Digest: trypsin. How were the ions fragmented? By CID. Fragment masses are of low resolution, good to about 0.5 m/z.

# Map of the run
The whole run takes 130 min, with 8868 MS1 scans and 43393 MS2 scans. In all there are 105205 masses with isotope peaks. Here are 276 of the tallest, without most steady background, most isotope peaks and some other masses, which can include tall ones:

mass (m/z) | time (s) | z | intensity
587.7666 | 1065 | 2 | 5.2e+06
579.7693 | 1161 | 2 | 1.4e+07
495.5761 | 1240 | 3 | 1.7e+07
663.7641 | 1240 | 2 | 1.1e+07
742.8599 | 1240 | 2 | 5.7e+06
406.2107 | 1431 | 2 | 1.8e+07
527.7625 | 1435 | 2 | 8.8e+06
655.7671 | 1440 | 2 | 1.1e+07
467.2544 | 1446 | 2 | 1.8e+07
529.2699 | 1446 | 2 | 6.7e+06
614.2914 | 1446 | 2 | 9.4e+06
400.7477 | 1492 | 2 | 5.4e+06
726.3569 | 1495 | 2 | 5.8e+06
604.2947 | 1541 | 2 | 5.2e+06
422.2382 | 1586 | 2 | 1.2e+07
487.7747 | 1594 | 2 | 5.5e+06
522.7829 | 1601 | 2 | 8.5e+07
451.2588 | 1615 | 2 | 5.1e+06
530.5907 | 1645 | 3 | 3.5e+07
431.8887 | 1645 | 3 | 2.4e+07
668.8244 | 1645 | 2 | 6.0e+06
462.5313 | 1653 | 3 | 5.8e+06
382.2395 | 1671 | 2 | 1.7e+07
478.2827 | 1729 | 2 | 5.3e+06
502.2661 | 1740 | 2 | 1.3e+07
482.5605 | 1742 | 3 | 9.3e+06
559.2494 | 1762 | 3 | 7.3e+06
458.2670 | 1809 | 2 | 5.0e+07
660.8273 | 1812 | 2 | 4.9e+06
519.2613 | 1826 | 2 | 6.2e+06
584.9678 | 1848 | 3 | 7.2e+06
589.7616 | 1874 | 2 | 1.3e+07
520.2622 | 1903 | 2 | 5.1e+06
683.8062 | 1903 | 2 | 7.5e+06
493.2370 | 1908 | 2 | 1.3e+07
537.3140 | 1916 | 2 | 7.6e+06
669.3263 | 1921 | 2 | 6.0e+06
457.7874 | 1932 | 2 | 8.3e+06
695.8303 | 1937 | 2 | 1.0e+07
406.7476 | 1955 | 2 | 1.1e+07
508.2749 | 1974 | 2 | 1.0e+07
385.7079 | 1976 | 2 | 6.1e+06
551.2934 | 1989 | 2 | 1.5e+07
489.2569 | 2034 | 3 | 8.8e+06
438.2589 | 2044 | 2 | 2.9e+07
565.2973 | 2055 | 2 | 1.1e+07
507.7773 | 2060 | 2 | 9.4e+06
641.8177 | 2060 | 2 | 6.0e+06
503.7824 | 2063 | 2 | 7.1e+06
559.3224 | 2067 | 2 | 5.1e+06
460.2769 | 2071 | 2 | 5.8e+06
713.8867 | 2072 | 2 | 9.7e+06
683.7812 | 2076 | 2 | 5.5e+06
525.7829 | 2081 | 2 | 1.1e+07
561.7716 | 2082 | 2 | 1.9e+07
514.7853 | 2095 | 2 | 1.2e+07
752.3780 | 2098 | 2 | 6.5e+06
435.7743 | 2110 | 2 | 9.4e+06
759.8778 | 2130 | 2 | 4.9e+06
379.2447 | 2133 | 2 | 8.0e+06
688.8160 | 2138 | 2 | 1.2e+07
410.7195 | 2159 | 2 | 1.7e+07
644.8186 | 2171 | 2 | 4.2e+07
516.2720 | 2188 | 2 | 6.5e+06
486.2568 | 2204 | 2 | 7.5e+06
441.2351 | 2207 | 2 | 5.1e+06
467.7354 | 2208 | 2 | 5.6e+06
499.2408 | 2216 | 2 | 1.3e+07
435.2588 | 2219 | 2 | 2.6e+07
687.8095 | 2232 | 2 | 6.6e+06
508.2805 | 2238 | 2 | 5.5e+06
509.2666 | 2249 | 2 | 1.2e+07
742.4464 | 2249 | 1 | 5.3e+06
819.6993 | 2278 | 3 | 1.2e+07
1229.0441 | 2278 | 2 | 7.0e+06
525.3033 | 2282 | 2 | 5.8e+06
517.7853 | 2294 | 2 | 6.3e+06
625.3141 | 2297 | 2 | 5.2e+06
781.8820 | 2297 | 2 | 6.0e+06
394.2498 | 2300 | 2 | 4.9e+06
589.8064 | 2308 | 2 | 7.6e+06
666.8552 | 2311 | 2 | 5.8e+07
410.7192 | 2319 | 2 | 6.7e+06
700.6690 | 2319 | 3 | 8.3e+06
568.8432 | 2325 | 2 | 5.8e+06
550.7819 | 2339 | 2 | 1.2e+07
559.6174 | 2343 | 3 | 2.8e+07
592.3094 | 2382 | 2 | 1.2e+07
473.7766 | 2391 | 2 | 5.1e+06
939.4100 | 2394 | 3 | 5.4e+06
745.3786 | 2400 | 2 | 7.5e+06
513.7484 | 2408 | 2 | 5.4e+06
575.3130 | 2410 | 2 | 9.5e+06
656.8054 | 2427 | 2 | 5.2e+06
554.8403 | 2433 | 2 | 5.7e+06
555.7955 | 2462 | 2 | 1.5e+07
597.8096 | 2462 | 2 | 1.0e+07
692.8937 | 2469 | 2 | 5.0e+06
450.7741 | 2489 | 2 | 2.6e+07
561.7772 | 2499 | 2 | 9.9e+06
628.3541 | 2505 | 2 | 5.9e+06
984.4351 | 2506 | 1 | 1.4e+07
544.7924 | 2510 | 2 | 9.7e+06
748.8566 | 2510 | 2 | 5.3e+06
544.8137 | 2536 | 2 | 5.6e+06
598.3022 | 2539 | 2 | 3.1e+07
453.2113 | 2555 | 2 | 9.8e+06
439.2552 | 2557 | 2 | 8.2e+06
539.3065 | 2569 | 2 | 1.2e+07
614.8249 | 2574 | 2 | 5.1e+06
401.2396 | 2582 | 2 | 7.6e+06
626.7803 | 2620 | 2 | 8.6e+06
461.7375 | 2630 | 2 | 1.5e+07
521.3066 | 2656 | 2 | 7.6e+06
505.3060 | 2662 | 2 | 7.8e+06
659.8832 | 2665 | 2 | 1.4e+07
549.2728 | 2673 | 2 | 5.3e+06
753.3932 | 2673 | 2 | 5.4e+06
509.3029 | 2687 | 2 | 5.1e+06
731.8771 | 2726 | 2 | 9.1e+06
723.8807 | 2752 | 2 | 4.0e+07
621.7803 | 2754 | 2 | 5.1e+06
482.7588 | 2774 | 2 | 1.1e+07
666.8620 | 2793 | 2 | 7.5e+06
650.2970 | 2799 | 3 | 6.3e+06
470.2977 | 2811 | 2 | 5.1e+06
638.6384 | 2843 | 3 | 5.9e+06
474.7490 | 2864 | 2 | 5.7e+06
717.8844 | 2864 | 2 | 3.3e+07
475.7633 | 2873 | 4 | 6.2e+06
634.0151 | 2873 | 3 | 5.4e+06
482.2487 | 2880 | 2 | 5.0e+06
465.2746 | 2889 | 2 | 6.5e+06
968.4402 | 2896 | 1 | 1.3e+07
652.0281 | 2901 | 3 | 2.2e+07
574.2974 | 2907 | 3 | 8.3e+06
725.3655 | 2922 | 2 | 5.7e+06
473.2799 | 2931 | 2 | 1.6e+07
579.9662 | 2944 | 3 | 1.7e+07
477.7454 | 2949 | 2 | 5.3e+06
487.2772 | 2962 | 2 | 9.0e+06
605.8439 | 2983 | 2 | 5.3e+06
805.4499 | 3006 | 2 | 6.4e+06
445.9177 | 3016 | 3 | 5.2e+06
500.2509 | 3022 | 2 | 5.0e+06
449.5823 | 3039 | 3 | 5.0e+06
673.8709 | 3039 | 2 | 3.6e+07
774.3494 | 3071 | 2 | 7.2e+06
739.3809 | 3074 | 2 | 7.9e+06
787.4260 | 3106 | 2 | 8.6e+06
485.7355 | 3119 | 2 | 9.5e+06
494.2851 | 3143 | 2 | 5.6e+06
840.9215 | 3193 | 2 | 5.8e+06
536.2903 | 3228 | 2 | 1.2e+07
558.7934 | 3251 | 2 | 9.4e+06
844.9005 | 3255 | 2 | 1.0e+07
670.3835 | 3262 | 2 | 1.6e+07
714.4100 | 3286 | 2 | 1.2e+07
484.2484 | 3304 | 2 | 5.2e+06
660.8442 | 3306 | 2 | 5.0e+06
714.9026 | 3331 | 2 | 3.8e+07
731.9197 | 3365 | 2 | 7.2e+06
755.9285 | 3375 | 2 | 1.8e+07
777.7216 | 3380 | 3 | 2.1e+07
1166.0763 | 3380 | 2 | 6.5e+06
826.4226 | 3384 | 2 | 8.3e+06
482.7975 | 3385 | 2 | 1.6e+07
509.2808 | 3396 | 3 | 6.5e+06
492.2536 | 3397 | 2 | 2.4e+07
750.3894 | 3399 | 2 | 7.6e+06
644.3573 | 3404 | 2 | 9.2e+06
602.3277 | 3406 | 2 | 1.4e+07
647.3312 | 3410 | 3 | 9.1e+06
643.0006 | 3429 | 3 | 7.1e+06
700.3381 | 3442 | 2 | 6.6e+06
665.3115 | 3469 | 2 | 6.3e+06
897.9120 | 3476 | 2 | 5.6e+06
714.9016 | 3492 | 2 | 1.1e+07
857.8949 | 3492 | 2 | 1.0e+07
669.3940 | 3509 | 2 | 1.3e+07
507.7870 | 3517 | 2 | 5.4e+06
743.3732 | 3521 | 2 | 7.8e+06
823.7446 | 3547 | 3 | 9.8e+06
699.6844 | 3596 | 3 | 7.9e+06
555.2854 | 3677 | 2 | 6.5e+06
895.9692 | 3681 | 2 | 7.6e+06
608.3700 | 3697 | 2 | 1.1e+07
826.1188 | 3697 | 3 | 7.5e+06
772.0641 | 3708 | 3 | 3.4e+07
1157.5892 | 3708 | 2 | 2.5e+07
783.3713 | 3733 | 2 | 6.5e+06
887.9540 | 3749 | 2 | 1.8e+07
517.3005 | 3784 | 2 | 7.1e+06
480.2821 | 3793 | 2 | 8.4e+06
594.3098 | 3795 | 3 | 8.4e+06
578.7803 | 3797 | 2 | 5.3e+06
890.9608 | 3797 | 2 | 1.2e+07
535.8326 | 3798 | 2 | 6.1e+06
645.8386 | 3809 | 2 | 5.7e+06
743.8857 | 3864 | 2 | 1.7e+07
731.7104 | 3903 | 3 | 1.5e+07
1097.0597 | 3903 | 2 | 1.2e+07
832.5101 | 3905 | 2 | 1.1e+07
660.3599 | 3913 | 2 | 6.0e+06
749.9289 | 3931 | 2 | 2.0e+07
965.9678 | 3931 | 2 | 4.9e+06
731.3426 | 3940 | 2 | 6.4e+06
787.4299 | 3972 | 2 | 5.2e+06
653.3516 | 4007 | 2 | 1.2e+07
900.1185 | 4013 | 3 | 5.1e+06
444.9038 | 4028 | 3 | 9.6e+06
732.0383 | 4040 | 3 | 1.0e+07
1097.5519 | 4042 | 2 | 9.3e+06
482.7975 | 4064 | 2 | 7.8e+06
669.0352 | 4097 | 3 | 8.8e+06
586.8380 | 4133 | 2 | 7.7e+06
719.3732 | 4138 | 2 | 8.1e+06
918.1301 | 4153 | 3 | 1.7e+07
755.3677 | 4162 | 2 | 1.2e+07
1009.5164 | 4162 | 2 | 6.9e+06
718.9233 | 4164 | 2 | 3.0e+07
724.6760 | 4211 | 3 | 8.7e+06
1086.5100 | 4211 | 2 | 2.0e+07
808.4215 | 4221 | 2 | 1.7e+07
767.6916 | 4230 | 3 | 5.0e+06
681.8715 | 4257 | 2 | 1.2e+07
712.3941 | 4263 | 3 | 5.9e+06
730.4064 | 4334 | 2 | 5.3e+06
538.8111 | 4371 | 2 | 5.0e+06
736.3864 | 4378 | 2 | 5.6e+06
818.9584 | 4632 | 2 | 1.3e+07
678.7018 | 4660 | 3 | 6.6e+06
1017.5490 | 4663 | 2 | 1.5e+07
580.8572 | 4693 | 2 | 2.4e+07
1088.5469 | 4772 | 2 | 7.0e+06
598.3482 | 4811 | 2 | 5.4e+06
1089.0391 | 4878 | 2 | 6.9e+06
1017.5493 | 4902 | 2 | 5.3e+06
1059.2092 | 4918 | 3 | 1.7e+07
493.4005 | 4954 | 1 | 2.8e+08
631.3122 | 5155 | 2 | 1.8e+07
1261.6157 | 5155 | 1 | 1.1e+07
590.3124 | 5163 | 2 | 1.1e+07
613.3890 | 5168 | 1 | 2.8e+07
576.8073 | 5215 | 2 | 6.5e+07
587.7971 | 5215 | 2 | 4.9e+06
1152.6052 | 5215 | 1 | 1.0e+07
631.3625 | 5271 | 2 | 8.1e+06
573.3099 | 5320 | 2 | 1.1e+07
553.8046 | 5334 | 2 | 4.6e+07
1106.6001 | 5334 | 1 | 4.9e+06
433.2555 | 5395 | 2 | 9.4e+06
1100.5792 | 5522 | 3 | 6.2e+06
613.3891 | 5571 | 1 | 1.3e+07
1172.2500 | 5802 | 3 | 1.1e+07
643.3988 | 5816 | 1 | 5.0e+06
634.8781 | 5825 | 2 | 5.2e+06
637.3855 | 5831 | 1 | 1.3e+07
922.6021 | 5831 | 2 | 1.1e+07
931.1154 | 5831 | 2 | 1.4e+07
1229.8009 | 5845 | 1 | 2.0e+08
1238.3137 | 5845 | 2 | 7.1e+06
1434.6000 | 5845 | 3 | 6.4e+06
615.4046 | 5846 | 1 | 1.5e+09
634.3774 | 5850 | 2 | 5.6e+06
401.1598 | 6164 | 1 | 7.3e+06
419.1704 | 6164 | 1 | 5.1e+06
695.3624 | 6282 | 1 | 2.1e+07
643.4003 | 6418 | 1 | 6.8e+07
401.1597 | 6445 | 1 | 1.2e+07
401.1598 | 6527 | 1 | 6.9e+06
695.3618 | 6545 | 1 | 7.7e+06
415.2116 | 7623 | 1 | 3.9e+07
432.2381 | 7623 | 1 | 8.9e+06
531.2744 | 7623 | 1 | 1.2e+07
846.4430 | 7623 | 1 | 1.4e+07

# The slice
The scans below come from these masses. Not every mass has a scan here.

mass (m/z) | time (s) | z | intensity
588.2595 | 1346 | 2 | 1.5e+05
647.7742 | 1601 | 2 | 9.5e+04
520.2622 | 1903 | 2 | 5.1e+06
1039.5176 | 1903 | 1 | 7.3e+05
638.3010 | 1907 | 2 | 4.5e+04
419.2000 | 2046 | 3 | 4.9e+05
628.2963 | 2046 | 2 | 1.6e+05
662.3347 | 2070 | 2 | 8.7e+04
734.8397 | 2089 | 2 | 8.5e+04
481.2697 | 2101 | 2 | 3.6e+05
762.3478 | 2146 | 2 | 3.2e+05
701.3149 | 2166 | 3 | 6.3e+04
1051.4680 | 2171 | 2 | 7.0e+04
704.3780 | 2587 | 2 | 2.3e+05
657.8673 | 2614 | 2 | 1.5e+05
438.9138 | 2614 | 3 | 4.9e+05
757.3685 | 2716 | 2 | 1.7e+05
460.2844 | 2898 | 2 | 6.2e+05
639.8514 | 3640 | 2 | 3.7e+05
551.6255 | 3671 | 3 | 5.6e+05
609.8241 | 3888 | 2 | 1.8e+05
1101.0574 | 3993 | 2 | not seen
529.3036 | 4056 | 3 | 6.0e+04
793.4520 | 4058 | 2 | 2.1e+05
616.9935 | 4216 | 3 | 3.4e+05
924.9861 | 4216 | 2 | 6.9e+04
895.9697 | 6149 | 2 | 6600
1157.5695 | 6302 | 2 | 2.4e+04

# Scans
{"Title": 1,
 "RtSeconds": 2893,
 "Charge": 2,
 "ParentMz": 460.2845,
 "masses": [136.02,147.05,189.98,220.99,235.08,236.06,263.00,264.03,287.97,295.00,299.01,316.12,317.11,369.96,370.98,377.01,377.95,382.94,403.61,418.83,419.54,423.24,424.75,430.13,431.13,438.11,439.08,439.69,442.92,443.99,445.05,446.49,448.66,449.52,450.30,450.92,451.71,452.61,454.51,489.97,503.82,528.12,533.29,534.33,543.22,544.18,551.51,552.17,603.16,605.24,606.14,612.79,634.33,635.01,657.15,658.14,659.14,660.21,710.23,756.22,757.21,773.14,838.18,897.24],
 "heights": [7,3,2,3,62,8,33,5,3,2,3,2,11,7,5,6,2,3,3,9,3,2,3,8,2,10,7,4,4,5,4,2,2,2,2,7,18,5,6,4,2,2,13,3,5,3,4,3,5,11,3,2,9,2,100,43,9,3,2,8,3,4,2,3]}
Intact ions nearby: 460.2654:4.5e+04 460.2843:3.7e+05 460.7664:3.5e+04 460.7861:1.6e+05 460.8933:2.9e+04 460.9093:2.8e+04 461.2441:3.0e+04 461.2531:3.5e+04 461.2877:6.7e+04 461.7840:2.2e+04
Putative peptide: YVNLIGIK
Certainty: 0.99
Peak identities: y1 at 147.05; y3 at 317.11; y4 at 430.13; y5 at 543.22; y6 at 657.15; b2 at 263.00; b3 at 377.01; b5 at 603.16; a2 at 235.08; y7 or b7-NH3 at 756.22; b3 M+1 at 377.95; y4 M+1 at 431.13; y6 M+1 at 658.14

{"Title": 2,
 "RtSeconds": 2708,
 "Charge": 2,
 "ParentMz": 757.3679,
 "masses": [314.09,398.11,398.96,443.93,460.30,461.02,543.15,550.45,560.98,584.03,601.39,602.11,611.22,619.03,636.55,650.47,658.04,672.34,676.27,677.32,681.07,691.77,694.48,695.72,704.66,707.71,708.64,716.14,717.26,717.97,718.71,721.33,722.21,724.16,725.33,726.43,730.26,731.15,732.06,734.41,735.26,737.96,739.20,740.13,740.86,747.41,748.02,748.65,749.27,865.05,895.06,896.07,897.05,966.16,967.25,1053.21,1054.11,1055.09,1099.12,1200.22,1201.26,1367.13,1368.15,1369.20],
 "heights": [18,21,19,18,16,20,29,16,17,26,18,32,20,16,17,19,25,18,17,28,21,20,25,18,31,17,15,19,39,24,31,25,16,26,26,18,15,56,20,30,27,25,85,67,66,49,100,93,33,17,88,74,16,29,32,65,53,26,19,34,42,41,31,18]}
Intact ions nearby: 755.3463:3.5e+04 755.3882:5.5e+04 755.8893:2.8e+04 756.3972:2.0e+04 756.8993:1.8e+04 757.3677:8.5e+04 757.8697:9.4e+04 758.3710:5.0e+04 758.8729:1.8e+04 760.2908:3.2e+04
Putative peptide: GNAAFSAGNYTEAIK
Certainty: 0.99
Peak identities: y5 at 560.98; y6 at 724.16; y8 at 895.06; y9 at 966.16; y10 at 1053.21; y11 at 1200.22; b5 at 461.02; b7 at 619.03; b14 at 1367.13; b5-NH3 at 443.93; b8-H2O at 658.04; b4 or y3-NH3 at 314.09; precursor-H2O^2+ at 748.02; b14 M+1 at 1368.15

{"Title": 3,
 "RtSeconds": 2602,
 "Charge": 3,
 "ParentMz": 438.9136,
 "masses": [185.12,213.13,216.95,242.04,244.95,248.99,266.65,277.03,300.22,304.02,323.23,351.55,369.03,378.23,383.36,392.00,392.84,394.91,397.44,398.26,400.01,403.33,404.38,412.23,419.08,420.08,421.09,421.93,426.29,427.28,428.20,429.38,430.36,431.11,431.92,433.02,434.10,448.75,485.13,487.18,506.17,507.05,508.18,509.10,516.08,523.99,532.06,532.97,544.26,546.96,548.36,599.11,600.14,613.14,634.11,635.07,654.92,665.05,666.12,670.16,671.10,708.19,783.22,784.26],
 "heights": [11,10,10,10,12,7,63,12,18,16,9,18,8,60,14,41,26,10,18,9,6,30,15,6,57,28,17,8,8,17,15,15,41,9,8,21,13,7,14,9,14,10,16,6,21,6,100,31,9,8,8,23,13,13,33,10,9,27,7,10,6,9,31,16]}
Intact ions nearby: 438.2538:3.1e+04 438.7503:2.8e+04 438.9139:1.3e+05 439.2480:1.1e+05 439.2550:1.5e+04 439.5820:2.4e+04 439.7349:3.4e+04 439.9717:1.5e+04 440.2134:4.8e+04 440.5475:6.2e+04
Putative peptide: LKELEGIIDER
Certainty: 0.95
Peak identities: y2 at 304.02; y3 at 419.08; y4 at 532.06; y4^2+ at 266.65; y5^2+ at 323.23; y6^2+ at 351.55; b2 at 242.04; b5 at 613.14; b6 at 670.16; b7 at 783.22; b7^2+ at 392.00; b8^2+ at 448.75; b9^2+ at 506.17; precursor-H2O^3+ at 433.02; y4 M+1 at 532.97; b7 M+1 at 784.26

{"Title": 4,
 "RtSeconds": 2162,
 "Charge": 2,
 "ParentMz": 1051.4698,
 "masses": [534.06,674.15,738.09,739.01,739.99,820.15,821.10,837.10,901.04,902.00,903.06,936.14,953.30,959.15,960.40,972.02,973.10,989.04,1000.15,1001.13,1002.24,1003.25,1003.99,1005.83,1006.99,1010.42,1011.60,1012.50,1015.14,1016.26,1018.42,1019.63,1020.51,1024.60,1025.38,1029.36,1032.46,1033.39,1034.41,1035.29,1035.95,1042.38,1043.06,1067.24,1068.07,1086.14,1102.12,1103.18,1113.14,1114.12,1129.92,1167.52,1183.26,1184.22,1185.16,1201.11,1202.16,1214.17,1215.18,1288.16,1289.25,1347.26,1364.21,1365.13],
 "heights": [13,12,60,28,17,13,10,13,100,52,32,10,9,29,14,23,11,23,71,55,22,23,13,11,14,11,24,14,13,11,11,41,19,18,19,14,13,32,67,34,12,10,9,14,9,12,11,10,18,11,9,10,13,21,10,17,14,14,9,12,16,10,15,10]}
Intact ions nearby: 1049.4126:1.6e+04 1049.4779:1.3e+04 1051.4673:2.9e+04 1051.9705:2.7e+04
Putative peptide: IASSNGNDETIVYGM(ox)AQC(cam)R
Certainty: 0.55
Peak identities: y4 at 534.06; y6 at 738.09; y7 at 901.04; y8 at 1000.15; y9 at 1113.14; y10 at 1214.17; y17^2+ at 959.15; b10 at 989.04; b11 at 1102.12; b12 at 1201.11; b13 at 1364.21; b10-NH3 at 972.02; b12-H2O at 1183.26; b12-NH3 at 1184.22; b13-NH3 at 1347.26; precursor-H2O^2+ at 1042.38; y6 M+1 at 739.01; y7 M+1 at 902.00; b10-NH3 M+1 at 973.10; y8 M+1 at 1001.13; b11 M+1 at 1103.18; y9 M+1 at 1114.12; b12-NH3 M+1 at 1185.16; b12 M+1 at 1202.16; y10 M+1 at 1215.18; b13 M+1 at 1365.13

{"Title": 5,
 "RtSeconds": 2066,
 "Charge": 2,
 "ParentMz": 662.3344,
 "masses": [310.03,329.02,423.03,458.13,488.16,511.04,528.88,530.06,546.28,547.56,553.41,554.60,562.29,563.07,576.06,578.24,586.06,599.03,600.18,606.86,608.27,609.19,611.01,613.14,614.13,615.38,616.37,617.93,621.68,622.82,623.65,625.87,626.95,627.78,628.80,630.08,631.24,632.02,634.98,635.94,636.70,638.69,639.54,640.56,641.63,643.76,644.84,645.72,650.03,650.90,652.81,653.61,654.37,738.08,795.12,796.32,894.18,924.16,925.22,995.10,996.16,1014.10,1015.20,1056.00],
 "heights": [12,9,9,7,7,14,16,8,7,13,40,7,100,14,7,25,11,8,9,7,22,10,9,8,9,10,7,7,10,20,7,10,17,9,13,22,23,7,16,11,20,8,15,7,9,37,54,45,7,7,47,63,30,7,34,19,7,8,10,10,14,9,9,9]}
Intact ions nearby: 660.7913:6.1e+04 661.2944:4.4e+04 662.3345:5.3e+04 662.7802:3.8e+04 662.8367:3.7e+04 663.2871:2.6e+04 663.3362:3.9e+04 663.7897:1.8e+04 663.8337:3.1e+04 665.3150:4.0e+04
Putative peptide: TVQAEGPM(ox)ALYK
Certainty: 0.99
Peak identities: y2 at 310.03; y3 at 423.03; y7 at 795.12; y10^2+ at 562.29; b3 at 329.02; precursor-H2O^2+ at 653.61

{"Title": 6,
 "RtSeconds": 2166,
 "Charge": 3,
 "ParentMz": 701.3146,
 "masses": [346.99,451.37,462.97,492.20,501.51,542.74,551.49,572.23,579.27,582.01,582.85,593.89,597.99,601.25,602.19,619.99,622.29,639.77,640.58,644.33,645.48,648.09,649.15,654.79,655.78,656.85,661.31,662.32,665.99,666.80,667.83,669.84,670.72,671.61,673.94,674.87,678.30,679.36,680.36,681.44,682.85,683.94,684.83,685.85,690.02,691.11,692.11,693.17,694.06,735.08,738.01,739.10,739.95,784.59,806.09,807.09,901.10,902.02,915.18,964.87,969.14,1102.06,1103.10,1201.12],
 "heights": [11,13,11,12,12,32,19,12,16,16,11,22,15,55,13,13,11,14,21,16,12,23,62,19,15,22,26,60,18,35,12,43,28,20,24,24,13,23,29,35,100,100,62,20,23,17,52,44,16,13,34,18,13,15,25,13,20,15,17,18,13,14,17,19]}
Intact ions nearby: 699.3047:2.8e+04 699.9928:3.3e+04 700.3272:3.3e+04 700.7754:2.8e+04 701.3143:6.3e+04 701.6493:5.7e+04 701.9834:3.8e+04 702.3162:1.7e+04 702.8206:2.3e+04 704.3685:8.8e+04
Putative peptide: IASSNGNDETIVYGM(ox)AQC(cam)R
Certainty: 0.55
Peak identities: y5 at 681.44; y6 at 738.01; y7^2+ at 451.37; b7 at 644.33; b12^2+ at 601.25; b13^2+ at 682.85; b11-H2O^2+ at 542.74; b13-H2O^2+ at 673.94; y6 M+1 at 739.10

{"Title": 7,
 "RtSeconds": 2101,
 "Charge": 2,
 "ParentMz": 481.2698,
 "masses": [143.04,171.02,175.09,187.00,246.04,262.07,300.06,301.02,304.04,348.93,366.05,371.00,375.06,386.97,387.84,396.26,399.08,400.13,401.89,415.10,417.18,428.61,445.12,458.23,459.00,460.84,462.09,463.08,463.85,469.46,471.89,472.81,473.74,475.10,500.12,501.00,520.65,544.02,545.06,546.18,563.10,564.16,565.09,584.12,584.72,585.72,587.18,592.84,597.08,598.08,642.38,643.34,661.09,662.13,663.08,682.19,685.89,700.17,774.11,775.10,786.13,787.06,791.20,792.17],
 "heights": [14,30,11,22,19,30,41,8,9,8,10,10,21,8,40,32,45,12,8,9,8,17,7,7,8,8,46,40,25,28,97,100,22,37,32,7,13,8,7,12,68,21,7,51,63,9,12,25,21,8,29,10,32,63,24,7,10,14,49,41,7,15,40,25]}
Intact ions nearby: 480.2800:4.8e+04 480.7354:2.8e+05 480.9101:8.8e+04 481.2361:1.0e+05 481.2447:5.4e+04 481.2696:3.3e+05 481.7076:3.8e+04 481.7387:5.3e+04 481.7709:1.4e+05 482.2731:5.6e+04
Putative peptide: GIEVTSISR
Certainty: 0.90
Peak identities: y1 at 175.09; y2 at 262.07; y3 at 375.06; y4 at 462.09; y5 at 563.10; y6 at 662.13; y7 at 791.20; y7^2+ at 396.26; b2 at 171.02; b3 at 300.06; b4 at 399.08; b5 at 500.12; b6 at 587.18; b7 at 700.17; y4-NH3 at 445.12; y5-NH3 at 546.18; b7-H2O at 682.19; a2 at 143.04; precursor-H2O^2+ at 471.89; b4 M+1 at 400.13; b5 M+1 at 501.00; y5 M+1 at 564.16; y6 M+1 at 663.08; y7 M+1 at 792.17

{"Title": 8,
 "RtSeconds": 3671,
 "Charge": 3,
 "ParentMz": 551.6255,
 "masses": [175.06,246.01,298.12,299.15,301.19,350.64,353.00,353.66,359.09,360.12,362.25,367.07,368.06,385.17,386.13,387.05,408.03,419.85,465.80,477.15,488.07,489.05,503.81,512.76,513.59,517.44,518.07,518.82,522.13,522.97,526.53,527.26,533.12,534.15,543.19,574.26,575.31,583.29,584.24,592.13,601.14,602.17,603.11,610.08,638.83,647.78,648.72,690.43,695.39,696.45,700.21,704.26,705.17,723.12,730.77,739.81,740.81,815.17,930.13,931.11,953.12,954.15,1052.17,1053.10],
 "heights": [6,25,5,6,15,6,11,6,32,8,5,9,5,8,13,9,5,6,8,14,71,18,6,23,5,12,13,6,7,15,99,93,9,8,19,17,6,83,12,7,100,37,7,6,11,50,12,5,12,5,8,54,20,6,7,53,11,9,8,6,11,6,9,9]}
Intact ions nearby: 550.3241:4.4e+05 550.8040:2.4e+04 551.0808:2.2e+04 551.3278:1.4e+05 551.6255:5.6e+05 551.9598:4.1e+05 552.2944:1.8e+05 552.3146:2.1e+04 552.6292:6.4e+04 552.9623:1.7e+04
Putative peptide: HTGNISLDDVIEIAR
Certainty: 0.99
Peak identities: y1 at 175.06; y2 at 246.01; y3 at 359.09; y4 at 488.07; y5 at 601.14; y5^2+ at 301.19; y6 at 700.21; y6^2+ at 350.64; y7 at 815.17; y7^2+ at 408.03; y8^2+ at 465.80; y9^2+ at 522.13; b5 at 522.97; b6 at 610.08; b7 at 723.12; b7^2+ at 362.25; b9 at 953.12; b9^2+ at 477.15; b10^2+ at 526.53; b11^2+ at 583.29; b12^2+ at 647.78; b13^2+ at 704.26; b14^2+ at 739.81; b6-H2O at 592.13; b7-H2O^2+ at 353.00; b11-H2O^2+ at 574.26; b12-H2O^2+ at 638.83; b13-H2O^2+ at 695.39; b14-H2O^2+ at 730.77; b10-NH3^2+ or b10-H2O^2+ at 518.07; y3 M+1 at 360.12; y4 M+1 at 489.05; y5 M+1 at 602.17; b9 M+1 at 954.15

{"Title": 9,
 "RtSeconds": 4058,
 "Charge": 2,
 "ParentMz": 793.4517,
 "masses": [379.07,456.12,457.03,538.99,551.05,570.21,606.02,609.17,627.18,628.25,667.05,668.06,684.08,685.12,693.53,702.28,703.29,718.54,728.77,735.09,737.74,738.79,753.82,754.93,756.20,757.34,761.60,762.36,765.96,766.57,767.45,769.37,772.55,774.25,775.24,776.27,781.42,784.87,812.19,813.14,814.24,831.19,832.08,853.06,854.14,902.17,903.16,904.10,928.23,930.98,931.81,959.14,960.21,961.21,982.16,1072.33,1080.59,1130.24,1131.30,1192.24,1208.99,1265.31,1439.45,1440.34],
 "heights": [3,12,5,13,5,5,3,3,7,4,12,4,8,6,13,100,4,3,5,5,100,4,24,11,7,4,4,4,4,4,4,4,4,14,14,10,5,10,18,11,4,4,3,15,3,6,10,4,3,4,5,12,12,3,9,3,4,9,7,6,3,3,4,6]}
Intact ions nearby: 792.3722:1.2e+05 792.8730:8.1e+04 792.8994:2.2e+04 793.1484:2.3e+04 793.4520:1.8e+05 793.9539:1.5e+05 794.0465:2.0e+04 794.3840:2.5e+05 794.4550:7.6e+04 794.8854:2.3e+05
Putative peptide: VTAELLFGANNPVLK
Certainty: 0.99
Peak identities: y4 at 456.12; y5 at 570.21; y6 at 684.08; y8 at 812.19; y9 at 959.14; y10 at 1072.33; y13^2+ at 693.53; b6 at 627.18; b7 at 774.25; b8 at 831.19; b9 at 902.17; b11 at 1130.24; b14 at 1439.45; y6-NH3 at 667.05; b6-H2O at 609.17; b7-H2O at 756.20; y6-NH3 M+1 at 668.06; b7-H2O M+1 at 757.34; b11 M+1 at 1131.30

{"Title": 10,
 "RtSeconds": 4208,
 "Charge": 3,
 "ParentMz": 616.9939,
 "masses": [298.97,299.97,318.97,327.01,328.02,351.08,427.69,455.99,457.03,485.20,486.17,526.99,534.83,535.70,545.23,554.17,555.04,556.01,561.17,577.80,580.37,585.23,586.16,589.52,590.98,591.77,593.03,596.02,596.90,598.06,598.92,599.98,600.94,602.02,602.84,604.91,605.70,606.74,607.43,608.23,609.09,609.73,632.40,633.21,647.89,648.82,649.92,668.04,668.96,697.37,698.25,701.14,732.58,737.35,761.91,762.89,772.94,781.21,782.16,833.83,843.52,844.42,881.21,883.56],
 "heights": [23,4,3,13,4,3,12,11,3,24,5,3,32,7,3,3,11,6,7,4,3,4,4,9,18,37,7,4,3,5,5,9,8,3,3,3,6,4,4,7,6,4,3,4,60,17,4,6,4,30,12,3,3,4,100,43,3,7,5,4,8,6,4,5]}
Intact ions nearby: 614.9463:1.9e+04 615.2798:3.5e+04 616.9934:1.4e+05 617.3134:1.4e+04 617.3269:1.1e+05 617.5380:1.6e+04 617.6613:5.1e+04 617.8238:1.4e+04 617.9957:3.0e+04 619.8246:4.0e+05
Putative peptide: YYEVILVDPFHNAIR
Certainty: 0.99
Peak identities: y7^2+ at 427.69; y8^2+ at 485.20; y9^2+ at 534.83; y10^2+ at 591.77; y11^2+ at 647.89; y12^2+ at 697.37; y13^2+ at 761.91; y14^2+ at 843.52; b2 at 327.01; b3 at 455.99; b4 at 555.04; b5 at 668.04; a2 at 298.97; b3 M+1 at 457.03

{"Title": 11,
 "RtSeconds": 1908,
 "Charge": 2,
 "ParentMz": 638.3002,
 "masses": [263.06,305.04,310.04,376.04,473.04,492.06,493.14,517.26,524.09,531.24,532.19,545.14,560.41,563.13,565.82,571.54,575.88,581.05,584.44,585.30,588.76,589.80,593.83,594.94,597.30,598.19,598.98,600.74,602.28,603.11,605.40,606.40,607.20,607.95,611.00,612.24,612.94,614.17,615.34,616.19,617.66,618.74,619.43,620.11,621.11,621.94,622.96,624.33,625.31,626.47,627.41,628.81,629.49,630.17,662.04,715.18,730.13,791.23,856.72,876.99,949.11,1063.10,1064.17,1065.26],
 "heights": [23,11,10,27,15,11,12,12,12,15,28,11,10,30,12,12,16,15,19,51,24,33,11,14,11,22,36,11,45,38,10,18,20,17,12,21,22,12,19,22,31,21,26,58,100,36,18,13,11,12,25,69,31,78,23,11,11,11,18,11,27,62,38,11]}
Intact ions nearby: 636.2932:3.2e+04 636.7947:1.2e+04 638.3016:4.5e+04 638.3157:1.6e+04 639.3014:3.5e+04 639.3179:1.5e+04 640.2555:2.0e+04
Putative peptide: VIDAM(ox)QEYYK
Certainty: 0.99
Peak identities: y4 at 602.28; y8 at 1063.10; y8^2+ at 532.19; y9^2+ at 588.76; y2 or b3-H2O at 310.04; precursor-H2O^2+ at 628.81; precursor-NH3^2+ at 630.17; y8 M+1 at 1064.17

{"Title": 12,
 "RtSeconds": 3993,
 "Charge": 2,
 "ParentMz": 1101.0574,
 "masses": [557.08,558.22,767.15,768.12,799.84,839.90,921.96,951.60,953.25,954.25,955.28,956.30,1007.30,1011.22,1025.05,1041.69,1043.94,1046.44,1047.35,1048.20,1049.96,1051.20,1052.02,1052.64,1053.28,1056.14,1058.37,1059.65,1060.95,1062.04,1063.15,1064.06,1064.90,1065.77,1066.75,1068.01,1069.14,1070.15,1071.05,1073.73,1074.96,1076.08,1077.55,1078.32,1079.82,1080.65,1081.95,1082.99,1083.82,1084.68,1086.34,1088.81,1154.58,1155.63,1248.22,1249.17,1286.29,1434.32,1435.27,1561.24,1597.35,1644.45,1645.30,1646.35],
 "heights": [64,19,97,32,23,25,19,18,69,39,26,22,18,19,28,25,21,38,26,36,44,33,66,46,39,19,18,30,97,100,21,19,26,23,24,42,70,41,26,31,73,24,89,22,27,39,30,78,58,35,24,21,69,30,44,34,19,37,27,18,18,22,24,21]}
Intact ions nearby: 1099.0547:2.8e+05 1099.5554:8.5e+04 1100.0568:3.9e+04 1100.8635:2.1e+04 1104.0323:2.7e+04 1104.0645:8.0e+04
Putative peptide: M(ox)EISQGPYQVVWPIPAGANK
Certainty: 0.90
Peak identities: y6 at 557.08; y8 at 767.15; y9 at 953.25; b8 at 921.96; b9 at 1049.96; b11 at 1248.22; b12 at 1434.32; b14 at 1644.45; y6 M+1 at 558.22; y8 M+1 at 768.12; y9 M+1 at 954.25; b11 M+1 at 1249.17; b12 M+1 at 1435.27; b14 M+1 at 1645.30

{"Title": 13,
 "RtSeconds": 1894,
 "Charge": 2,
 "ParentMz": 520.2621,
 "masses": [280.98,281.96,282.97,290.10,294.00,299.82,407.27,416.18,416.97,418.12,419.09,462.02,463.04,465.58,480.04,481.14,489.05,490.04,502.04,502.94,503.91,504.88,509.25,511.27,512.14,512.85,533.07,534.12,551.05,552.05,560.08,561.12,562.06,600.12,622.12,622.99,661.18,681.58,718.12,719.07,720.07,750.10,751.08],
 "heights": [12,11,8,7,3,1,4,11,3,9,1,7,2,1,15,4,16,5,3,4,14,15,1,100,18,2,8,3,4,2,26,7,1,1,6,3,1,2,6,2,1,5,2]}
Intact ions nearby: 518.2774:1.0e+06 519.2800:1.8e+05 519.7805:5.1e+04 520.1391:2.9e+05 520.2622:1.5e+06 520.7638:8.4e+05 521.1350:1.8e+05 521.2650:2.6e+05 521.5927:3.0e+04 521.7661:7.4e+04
Putative peptide: (pyro)-QPLGTAAQDR
Certainty: 0.99
Peak identities: y2 at 290.10; y3 at 418.12; y4 at 489.05; y5 at 560.08; y5^2+ at 280.98; y7 at 718.12; y8^2+ at 416.18; b5 at 480.04; b6 at 551.05; b7 at 622.12; b8 at 750.10; b5-H2O at 462.02; b6-H2O at 533.07; a3 at 294.00; precursor-H2O^2+ at 511.27; y3 M+1 at 419.09; b5 M+1 at 481.14; y4 M+1 at 490.04; b6 M+1 at 552.05; y5 M+1 at 561.12; b7 M+1 at 622.99; y7 M+1 at 719.07; b8 M+1 at 751.08

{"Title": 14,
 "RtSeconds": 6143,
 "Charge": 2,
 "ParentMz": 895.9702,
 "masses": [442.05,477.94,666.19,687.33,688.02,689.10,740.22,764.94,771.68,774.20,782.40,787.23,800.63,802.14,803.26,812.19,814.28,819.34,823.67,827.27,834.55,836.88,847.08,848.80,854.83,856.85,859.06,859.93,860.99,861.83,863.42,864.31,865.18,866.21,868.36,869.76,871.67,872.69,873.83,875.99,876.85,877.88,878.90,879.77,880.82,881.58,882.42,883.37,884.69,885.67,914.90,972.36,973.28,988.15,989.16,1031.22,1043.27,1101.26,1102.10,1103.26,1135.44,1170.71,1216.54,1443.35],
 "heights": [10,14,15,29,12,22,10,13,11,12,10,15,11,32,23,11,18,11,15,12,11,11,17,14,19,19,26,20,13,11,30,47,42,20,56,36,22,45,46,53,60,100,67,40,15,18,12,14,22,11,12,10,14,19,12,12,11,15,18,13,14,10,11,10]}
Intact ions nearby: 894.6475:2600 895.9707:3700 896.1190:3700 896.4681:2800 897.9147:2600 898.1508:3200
Putative peptide: unknown

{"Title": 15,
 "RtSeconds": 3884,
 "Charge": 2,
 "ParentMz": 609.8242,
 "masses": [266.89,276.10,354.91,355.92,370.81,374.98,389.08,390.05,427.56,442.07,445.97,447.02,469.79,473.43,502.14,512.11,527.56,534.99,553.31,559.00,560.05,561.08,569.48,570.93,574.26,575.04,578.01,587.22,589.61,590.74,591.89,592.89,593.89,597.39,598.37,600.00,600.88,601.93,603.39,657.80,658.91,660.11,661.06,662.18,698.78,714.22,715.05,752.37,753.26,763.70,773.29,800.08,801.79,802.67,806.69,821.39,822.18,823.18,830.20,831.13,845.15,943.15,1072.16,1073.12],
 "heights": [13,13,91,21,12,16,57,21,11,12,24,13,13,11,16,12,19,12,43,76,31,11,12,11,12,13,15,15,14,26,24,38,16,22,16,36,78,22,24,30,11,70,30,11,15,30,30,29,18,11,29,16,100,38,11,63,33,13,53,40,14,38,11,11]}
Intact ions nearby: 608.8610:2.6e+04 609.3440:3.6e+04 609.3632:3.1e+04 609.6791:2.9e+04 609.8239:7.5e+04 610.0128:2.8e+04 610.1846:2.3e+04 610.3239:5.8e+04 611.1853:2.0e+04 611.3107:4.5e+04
Putative peptide: (ac)-ANM(ox)ALTGILEK
Certainty: 0.99
Peak identities: y2 at 276.10; y3 at 389.08; y4 at 502.14; y7 at 773.29; y10^2+ at 553.31; b3 at 374.98; b4 at 445.97; b8 at 830.20; b5 or y5 at 559.00; y6 or b6 at 660.11; precursor-H2O^2+ at 600.88; y3 M+1 at 390.05

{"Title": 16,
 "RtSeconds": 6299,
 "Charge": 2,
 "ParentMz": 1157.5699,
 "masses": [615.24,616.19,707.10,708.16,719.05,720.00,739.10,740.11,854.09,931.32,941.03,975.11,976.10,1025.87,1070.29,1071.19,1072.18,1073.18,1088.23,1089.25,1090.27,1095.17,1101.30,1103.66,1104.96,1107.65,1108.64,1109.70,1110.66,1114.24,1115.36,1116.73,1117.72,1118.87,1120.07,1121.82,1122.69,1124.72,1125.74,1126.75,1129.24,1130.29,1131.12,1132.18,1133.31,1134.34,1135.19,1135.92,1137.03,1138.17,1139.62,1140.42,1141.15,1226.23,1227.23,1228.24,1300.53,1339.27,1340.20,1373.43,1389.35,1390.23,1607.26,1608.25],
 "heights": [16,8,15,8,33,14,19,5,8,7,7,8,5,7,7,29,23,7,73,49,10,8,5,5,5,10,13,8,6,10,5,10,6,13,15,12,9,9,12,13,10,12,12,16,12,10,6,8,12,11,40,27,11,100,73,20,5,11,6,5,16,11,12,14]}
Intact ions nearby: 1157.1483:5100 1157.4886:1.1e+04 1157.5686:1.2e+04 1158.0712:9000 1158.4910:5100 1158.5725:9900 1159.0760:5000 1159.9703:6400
Putative peptide: EFIVADNWLPSTSFPYSLDL
Certainty: 0.90
Peak identities: y6 at 707.10; y7 at 854.09; y8 at 941.03; y10 at 1129.24; y11 at 1226.23; y12 at 1339.27; b8 at 975.11; b9 at 1088.23; b12 at 1373.43; b9-H2O at 1070.29; b9-NH3 at 1071.19; y6 M+1 at 708.16; b8 M+1 at 976.10; b9-NH3 M+1 at 1072.18; b9 M+1 at 1089.25; y11 M+1 at 1227.23; y12 M+1 at 1340.20

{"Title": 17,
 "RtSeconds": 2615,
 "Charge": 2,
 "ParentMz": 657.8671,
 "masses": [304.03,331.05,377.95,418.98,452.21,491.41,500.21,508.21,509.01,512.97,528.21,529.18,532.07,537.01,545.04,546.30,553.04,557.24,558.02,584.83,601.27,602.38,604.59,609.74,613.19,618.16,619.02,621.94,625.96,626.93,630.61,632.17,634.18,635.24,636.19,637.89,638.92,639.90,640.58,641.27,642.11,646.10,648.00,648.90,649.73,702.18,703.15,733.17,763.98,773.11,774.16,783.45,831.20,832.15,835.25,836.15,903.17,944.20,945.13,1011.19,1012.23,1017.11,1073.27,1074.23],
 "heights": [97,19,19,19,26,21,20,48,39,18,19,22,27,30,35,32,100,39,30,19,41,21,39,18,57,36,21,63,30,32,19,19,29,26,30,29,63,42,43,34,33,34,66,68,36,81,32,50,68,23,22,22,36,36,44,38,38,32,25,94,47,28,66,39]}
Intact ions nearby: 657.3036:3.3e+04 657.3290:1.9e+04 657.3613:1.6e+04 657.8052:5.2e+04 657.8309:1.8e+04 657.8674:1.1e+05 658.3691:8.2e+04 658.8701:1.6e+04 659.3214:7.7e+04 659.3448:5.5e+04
The same neutral mass as scan 3, at another charge and at about the same time. Recurring here: scan 3's b5, y2, y3 and y4.
Putative peptide: LKELEGIIDER
Certainty: 0.99
Peak identities: y2 at 304.03; y3 at 418.98; y4 at 532.07; y6 at 702.18; y7 at 831.20; y8 at 944.20; y9 at 1073.27; y9^2+ at 537.01; y10^2+ at 601.27; b5 at 613.19; y9-H2O^2+ at 528.21; precursor-H2O^2+ at 648.90; y6 M+1 at 703.15; y8 M+1 at 945.13; y9 M+1 at 1074.23

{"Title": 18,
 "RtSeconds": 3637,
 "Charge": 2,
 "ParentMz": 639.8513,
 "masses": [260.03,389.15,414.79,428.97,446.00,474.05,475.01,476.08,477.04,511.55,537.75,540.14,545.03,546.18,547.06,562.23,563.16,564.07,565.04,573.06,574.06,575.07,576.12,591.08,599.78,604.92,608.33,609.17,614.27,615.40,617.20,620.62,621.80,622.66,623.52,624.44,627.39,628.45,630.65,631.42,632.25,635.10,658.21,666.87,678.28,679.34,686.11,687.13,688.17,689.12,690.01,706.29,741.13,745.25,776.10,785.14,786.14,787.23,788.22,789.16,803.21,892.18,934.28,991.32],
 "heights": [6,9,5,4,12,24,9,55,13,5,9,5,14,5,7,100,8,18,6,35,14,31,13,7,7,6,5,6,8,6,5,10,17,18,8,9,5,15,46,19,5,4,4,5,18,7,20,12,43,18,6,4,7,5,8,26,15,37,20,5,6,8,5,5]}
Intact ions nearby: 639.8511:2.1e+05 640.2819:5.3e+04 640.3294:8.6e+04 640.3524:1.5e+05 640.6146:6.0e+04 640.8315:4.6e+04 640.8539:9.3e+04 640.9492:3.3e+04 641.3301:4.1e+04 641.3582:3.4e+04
Putative peptide: EGTGFVLVSELK
Certainty: 0.99
Peak identities: y3 at 389.15; y4 at 476.08; y5 at 575.07; y6 at 688.17; y7 at 787.23; y8 at 934.28; b6 at 591.08; b8 at 803.21; b5-H2O at 474.05; b6-H2O at 573.06; b7-H2O at 686.11; b8-H2O at 785.14; precursor-H2O^2+ at 630.65; b5-H2O M+1 at 475.01; y4 M+1 at 477.04; b6-H2O M+1 at 574.06; y5 M+1 at 576.12; b7-H2O M+1 at 687.13; y6 M+1 at 689.12; b8-H2O M+1 at 786.14; y7 M+1 at 788.22

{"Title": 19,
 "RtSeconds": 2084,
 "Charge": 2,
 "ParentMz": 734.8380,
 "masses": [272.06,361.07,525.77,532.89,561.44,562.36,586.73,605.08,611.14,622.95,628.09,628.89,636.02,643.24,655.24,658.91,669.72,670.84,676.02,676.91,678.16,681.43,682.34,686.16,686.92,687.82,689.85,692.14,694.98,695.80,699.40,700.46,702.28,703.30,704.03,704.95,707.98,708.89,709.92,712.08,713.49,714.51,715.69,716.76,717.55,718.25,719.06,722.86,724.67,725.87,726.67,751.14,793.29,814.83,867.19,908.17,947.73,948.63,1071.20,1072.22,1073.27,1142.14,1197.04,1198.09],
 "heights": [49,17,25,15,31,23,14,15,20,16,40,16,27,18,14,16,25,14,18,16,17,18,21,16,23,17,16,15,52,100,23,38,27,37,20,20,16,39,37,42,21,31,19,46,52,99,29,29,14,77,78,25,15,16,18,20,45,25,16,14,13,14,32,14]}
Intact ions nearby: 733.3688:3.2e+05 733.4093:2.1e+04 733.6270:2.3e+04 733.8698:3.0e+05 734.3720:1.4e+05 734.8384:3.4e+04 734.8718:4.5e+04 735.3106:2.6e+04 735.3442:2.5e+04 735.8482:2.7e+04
Putative peptide: IAAAAYDYENDPR
Certainty: 0.98
Peak identities: y2 at 272.06; y6 at 793.29; y7 at 908.17; y8 at 1071.20; b6 at 561.44; precursor-H2O^2+ at 725.87; precursor-NH3^2+ at 726.67

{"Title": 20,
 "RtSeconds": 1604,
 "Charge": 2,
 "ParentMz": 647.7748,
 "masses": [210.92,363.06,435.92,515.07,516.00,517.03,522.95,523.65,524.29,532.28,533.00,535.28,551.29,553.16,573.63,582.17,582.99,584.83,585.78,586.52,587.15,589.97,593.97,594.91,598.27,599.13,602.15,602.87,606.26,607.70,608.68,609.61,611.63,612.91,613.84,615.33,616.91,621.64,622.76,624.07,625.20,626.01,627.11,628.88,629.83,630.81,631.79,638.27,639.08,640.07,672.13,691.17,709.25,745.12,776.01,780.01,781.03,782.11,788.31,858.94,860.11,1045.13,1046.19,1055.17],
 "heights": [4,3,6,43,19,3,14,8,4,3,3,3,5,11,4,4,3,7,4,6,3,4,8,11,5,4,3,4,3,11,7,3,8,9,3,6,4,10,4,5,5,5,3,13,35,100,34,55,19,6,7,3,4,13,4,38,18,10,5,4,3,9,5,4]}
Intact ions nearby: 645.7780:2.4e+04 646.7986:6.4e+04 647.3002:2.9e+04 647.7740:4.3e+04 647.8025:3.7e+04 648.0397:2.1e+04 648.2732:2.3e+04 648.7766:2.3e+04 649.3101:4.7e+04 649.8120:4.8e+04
Putative peptide: (ac)-M(ox)M(ox)VDTGAPENR
Certainty: 0.95
Peak identities: y4 at 515.07; y10^2+ at 553.16; b4 at 551.29; b6 at 709.25; b7 at 780.01; b6-H2O at 691.17; y4 M+1 at 516.00; b7 M+1 at 781.03

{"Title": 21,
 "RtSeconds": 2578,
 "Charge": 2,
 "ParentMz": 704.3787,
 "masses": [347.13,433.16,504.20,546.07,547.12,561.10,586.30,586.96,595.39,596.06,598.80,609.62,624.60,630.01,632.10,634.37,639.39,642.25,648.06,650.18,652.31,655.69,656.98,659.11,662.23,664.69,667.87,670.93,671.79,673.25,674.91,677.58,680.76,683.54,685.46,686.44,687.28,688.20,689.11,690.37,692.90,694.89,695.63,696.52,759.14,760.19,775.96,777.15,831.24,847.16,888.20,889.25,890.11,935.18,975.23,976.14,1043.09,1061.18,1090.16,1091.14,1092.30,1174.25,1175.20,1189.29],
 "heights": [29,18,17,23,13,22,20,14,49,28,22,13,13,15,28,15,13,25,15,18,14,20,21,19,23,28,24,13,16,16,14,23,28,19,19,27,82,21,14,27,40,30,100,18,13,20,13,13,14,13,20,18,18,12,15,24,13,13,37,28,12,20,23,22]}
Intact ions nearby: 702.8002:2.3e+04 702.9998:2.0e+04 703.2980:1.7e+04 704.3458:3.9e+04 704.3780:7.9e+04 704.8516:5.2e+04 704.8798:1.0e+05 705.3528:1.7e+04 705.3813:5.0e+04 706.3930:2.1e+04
Putative peptide: AFVDSGAQATIISK
Certainty: 0.99
Peak identities: y3 at 347.13; y5 at 561.10; y6 at 632.10; y7 at 760.19; y8 at 831.24; y9 at 888.20; y10 at 975.23; y11 at 1090.16; y12 at 1189.29; y12^2+ at 595.39; b7 at 648.06; b8 at 775.96; b9 at 847.16; b11 at 1061.18; b12 at 1174.25; b7-H2O at 630.01; b8-NH3 at 759.14; y11 M+1 at 1091.14

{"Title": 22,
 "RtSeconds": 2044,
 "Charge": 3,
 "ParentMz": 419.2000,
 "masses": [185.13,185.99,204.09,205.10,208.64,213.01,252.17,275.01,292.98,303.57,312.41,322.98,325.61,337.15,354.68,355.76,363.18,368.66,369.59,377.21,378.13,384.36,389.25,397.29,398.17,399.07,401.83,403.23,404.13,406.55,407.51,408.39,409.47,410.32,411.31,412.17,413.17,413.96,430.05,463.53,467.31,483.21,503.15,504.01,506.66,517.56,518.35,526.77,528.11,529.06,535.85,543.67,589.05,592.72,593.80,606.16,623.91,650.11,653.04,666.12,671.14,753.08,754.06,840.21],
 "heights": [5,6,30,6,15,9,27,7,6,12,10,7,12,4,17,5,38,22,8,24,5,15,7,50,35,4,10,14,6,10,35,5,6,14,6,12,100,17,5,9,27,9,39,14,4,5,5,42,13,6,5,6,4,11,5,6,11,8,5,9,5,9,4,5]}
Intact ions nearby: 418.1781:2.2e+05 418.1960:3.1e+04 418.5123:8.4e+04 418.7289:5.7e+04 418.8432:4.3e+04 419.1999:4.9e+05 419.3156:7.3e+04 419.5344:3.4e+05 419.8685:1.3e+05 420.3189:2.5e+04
Putative peptide: ANHPWFSPDGK
Certainty: 0.99
Peak identities: y2 at 204.09; y4^2+ at 208.64; y5 at 503.15; y5^2+ at 252.17; y6^2+ at 325.61; y8^2+ at 467.31; y9^2+ at 535.85; y10^2+ at 592.72; b5 at 606.16; b5^2+ at 303.57; b6^2+ at 377.21; b9^2+ at 526.77; b4-NH3 at 403.23; precursor-H2O^3+ at 413.17; y5 M+1 at 504.01

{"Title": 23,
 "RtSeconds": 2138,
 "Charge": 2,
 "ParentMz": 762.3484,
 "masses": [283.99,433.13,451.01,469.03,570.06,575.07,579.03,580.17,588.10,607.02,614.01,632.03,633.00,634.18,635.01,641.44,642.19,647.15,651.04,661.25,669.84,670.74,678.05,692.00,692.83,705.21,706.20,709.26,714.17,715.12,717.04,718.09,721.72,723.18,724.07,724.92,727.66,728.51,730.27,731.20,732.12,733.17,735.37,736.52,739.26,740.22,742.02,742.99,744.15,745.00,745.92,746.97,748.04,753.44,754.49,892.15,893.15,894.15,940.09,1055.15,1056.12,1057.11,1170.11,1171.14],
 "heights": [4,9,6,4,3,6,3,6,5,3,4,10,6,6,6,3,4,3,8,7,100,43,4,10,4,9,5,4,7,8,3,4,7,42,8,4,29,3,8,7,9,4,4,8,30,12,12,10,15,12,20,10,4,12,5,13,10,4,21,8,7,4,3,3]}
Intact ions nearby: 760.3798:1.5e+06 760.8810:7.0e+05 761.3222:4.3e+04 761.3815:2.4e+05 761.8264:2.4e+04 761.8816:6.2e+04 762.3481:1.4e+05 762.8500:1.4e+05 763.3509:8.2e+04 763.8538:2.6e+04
Putative peptide: GGAPADYQPSFSGGGR
Certainty: 0.90
Peak identities: y5 at 433.13; y6 at 580.17; y9 at 892.15; y10 at 1055.15; y13^2+ at 669.84; y14^2+ at 705.21; b6 at 469.03; b7 at 632.03; b6-H2O at 451.01; b7-H2O at 614.01; b8-H2O at 742.02; a8 at 732.12; precursor-H2O^2+ at 753.44; b7 M+1 at 633.00; y9 M+1 at 893.15; y10 M+1 at 1056.12

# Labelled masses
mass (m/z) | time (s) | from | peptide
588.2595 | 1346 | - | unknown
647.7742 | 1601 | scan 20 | (ac)-M(ox)M(ox)VDTGAPENR
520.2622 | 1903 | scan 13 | (pyro)-QPLGTAAQDR
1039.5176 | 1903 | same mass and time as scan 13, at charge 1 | (pyro)-QPLGTAAQDR
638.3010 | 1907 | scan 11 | VIDAM(ox)QEYYK
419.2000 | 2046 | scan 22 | ANHPWFSPDGK
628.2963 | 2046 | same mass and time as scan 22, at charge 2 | ANHPWFSPDGK
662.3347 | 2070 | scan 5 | TVQAEGPM(ox)ALYK
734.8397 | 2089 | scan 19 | IAAAAYDYENDPR
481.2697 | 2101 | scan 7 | GIEVTSISR
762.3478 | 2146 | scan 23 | GGAPADYQPSFSGGGR
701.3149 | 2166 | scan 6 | IASSNGNDETIVYGM(ox)AQC(cam)R (uncertain)
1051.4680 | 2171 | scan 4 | IASSNGNDETIVYGM(ox)AQC(cam)R (uncertain)
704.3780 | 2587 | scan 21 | AFVDSGAQATIISK
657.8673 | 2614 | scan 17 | LKELEGIIDER
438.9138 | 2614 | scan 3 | LKELEGIIDER
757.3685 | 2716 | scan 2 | GNAAFSAGNYTEAIK
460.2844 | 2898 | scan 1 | YVNLIGIK
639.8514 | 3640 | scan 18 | EGTGFVLVSELK
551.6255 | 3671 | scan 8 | HTGNISLDDVIEIAR
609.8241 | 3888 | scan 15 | (ac)-ANM(ox)ALTGILEK
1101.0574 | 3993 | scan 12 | M(ox)EISQGPYQVVWPIPAGANK
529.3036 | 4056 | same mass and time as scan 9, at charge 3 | VTAELLFGANNPVLK
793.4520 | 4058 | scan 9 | VTAELLFGANNPVLK
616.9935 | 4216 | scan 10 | YYEVILVDPFHNAIR
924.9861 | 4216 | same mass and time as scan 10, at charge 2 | YYEVILVDPFHNAIR
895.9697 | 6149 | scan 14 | unknown
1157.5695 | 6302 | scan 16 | EFIVADNWLPSTSFPYSLDL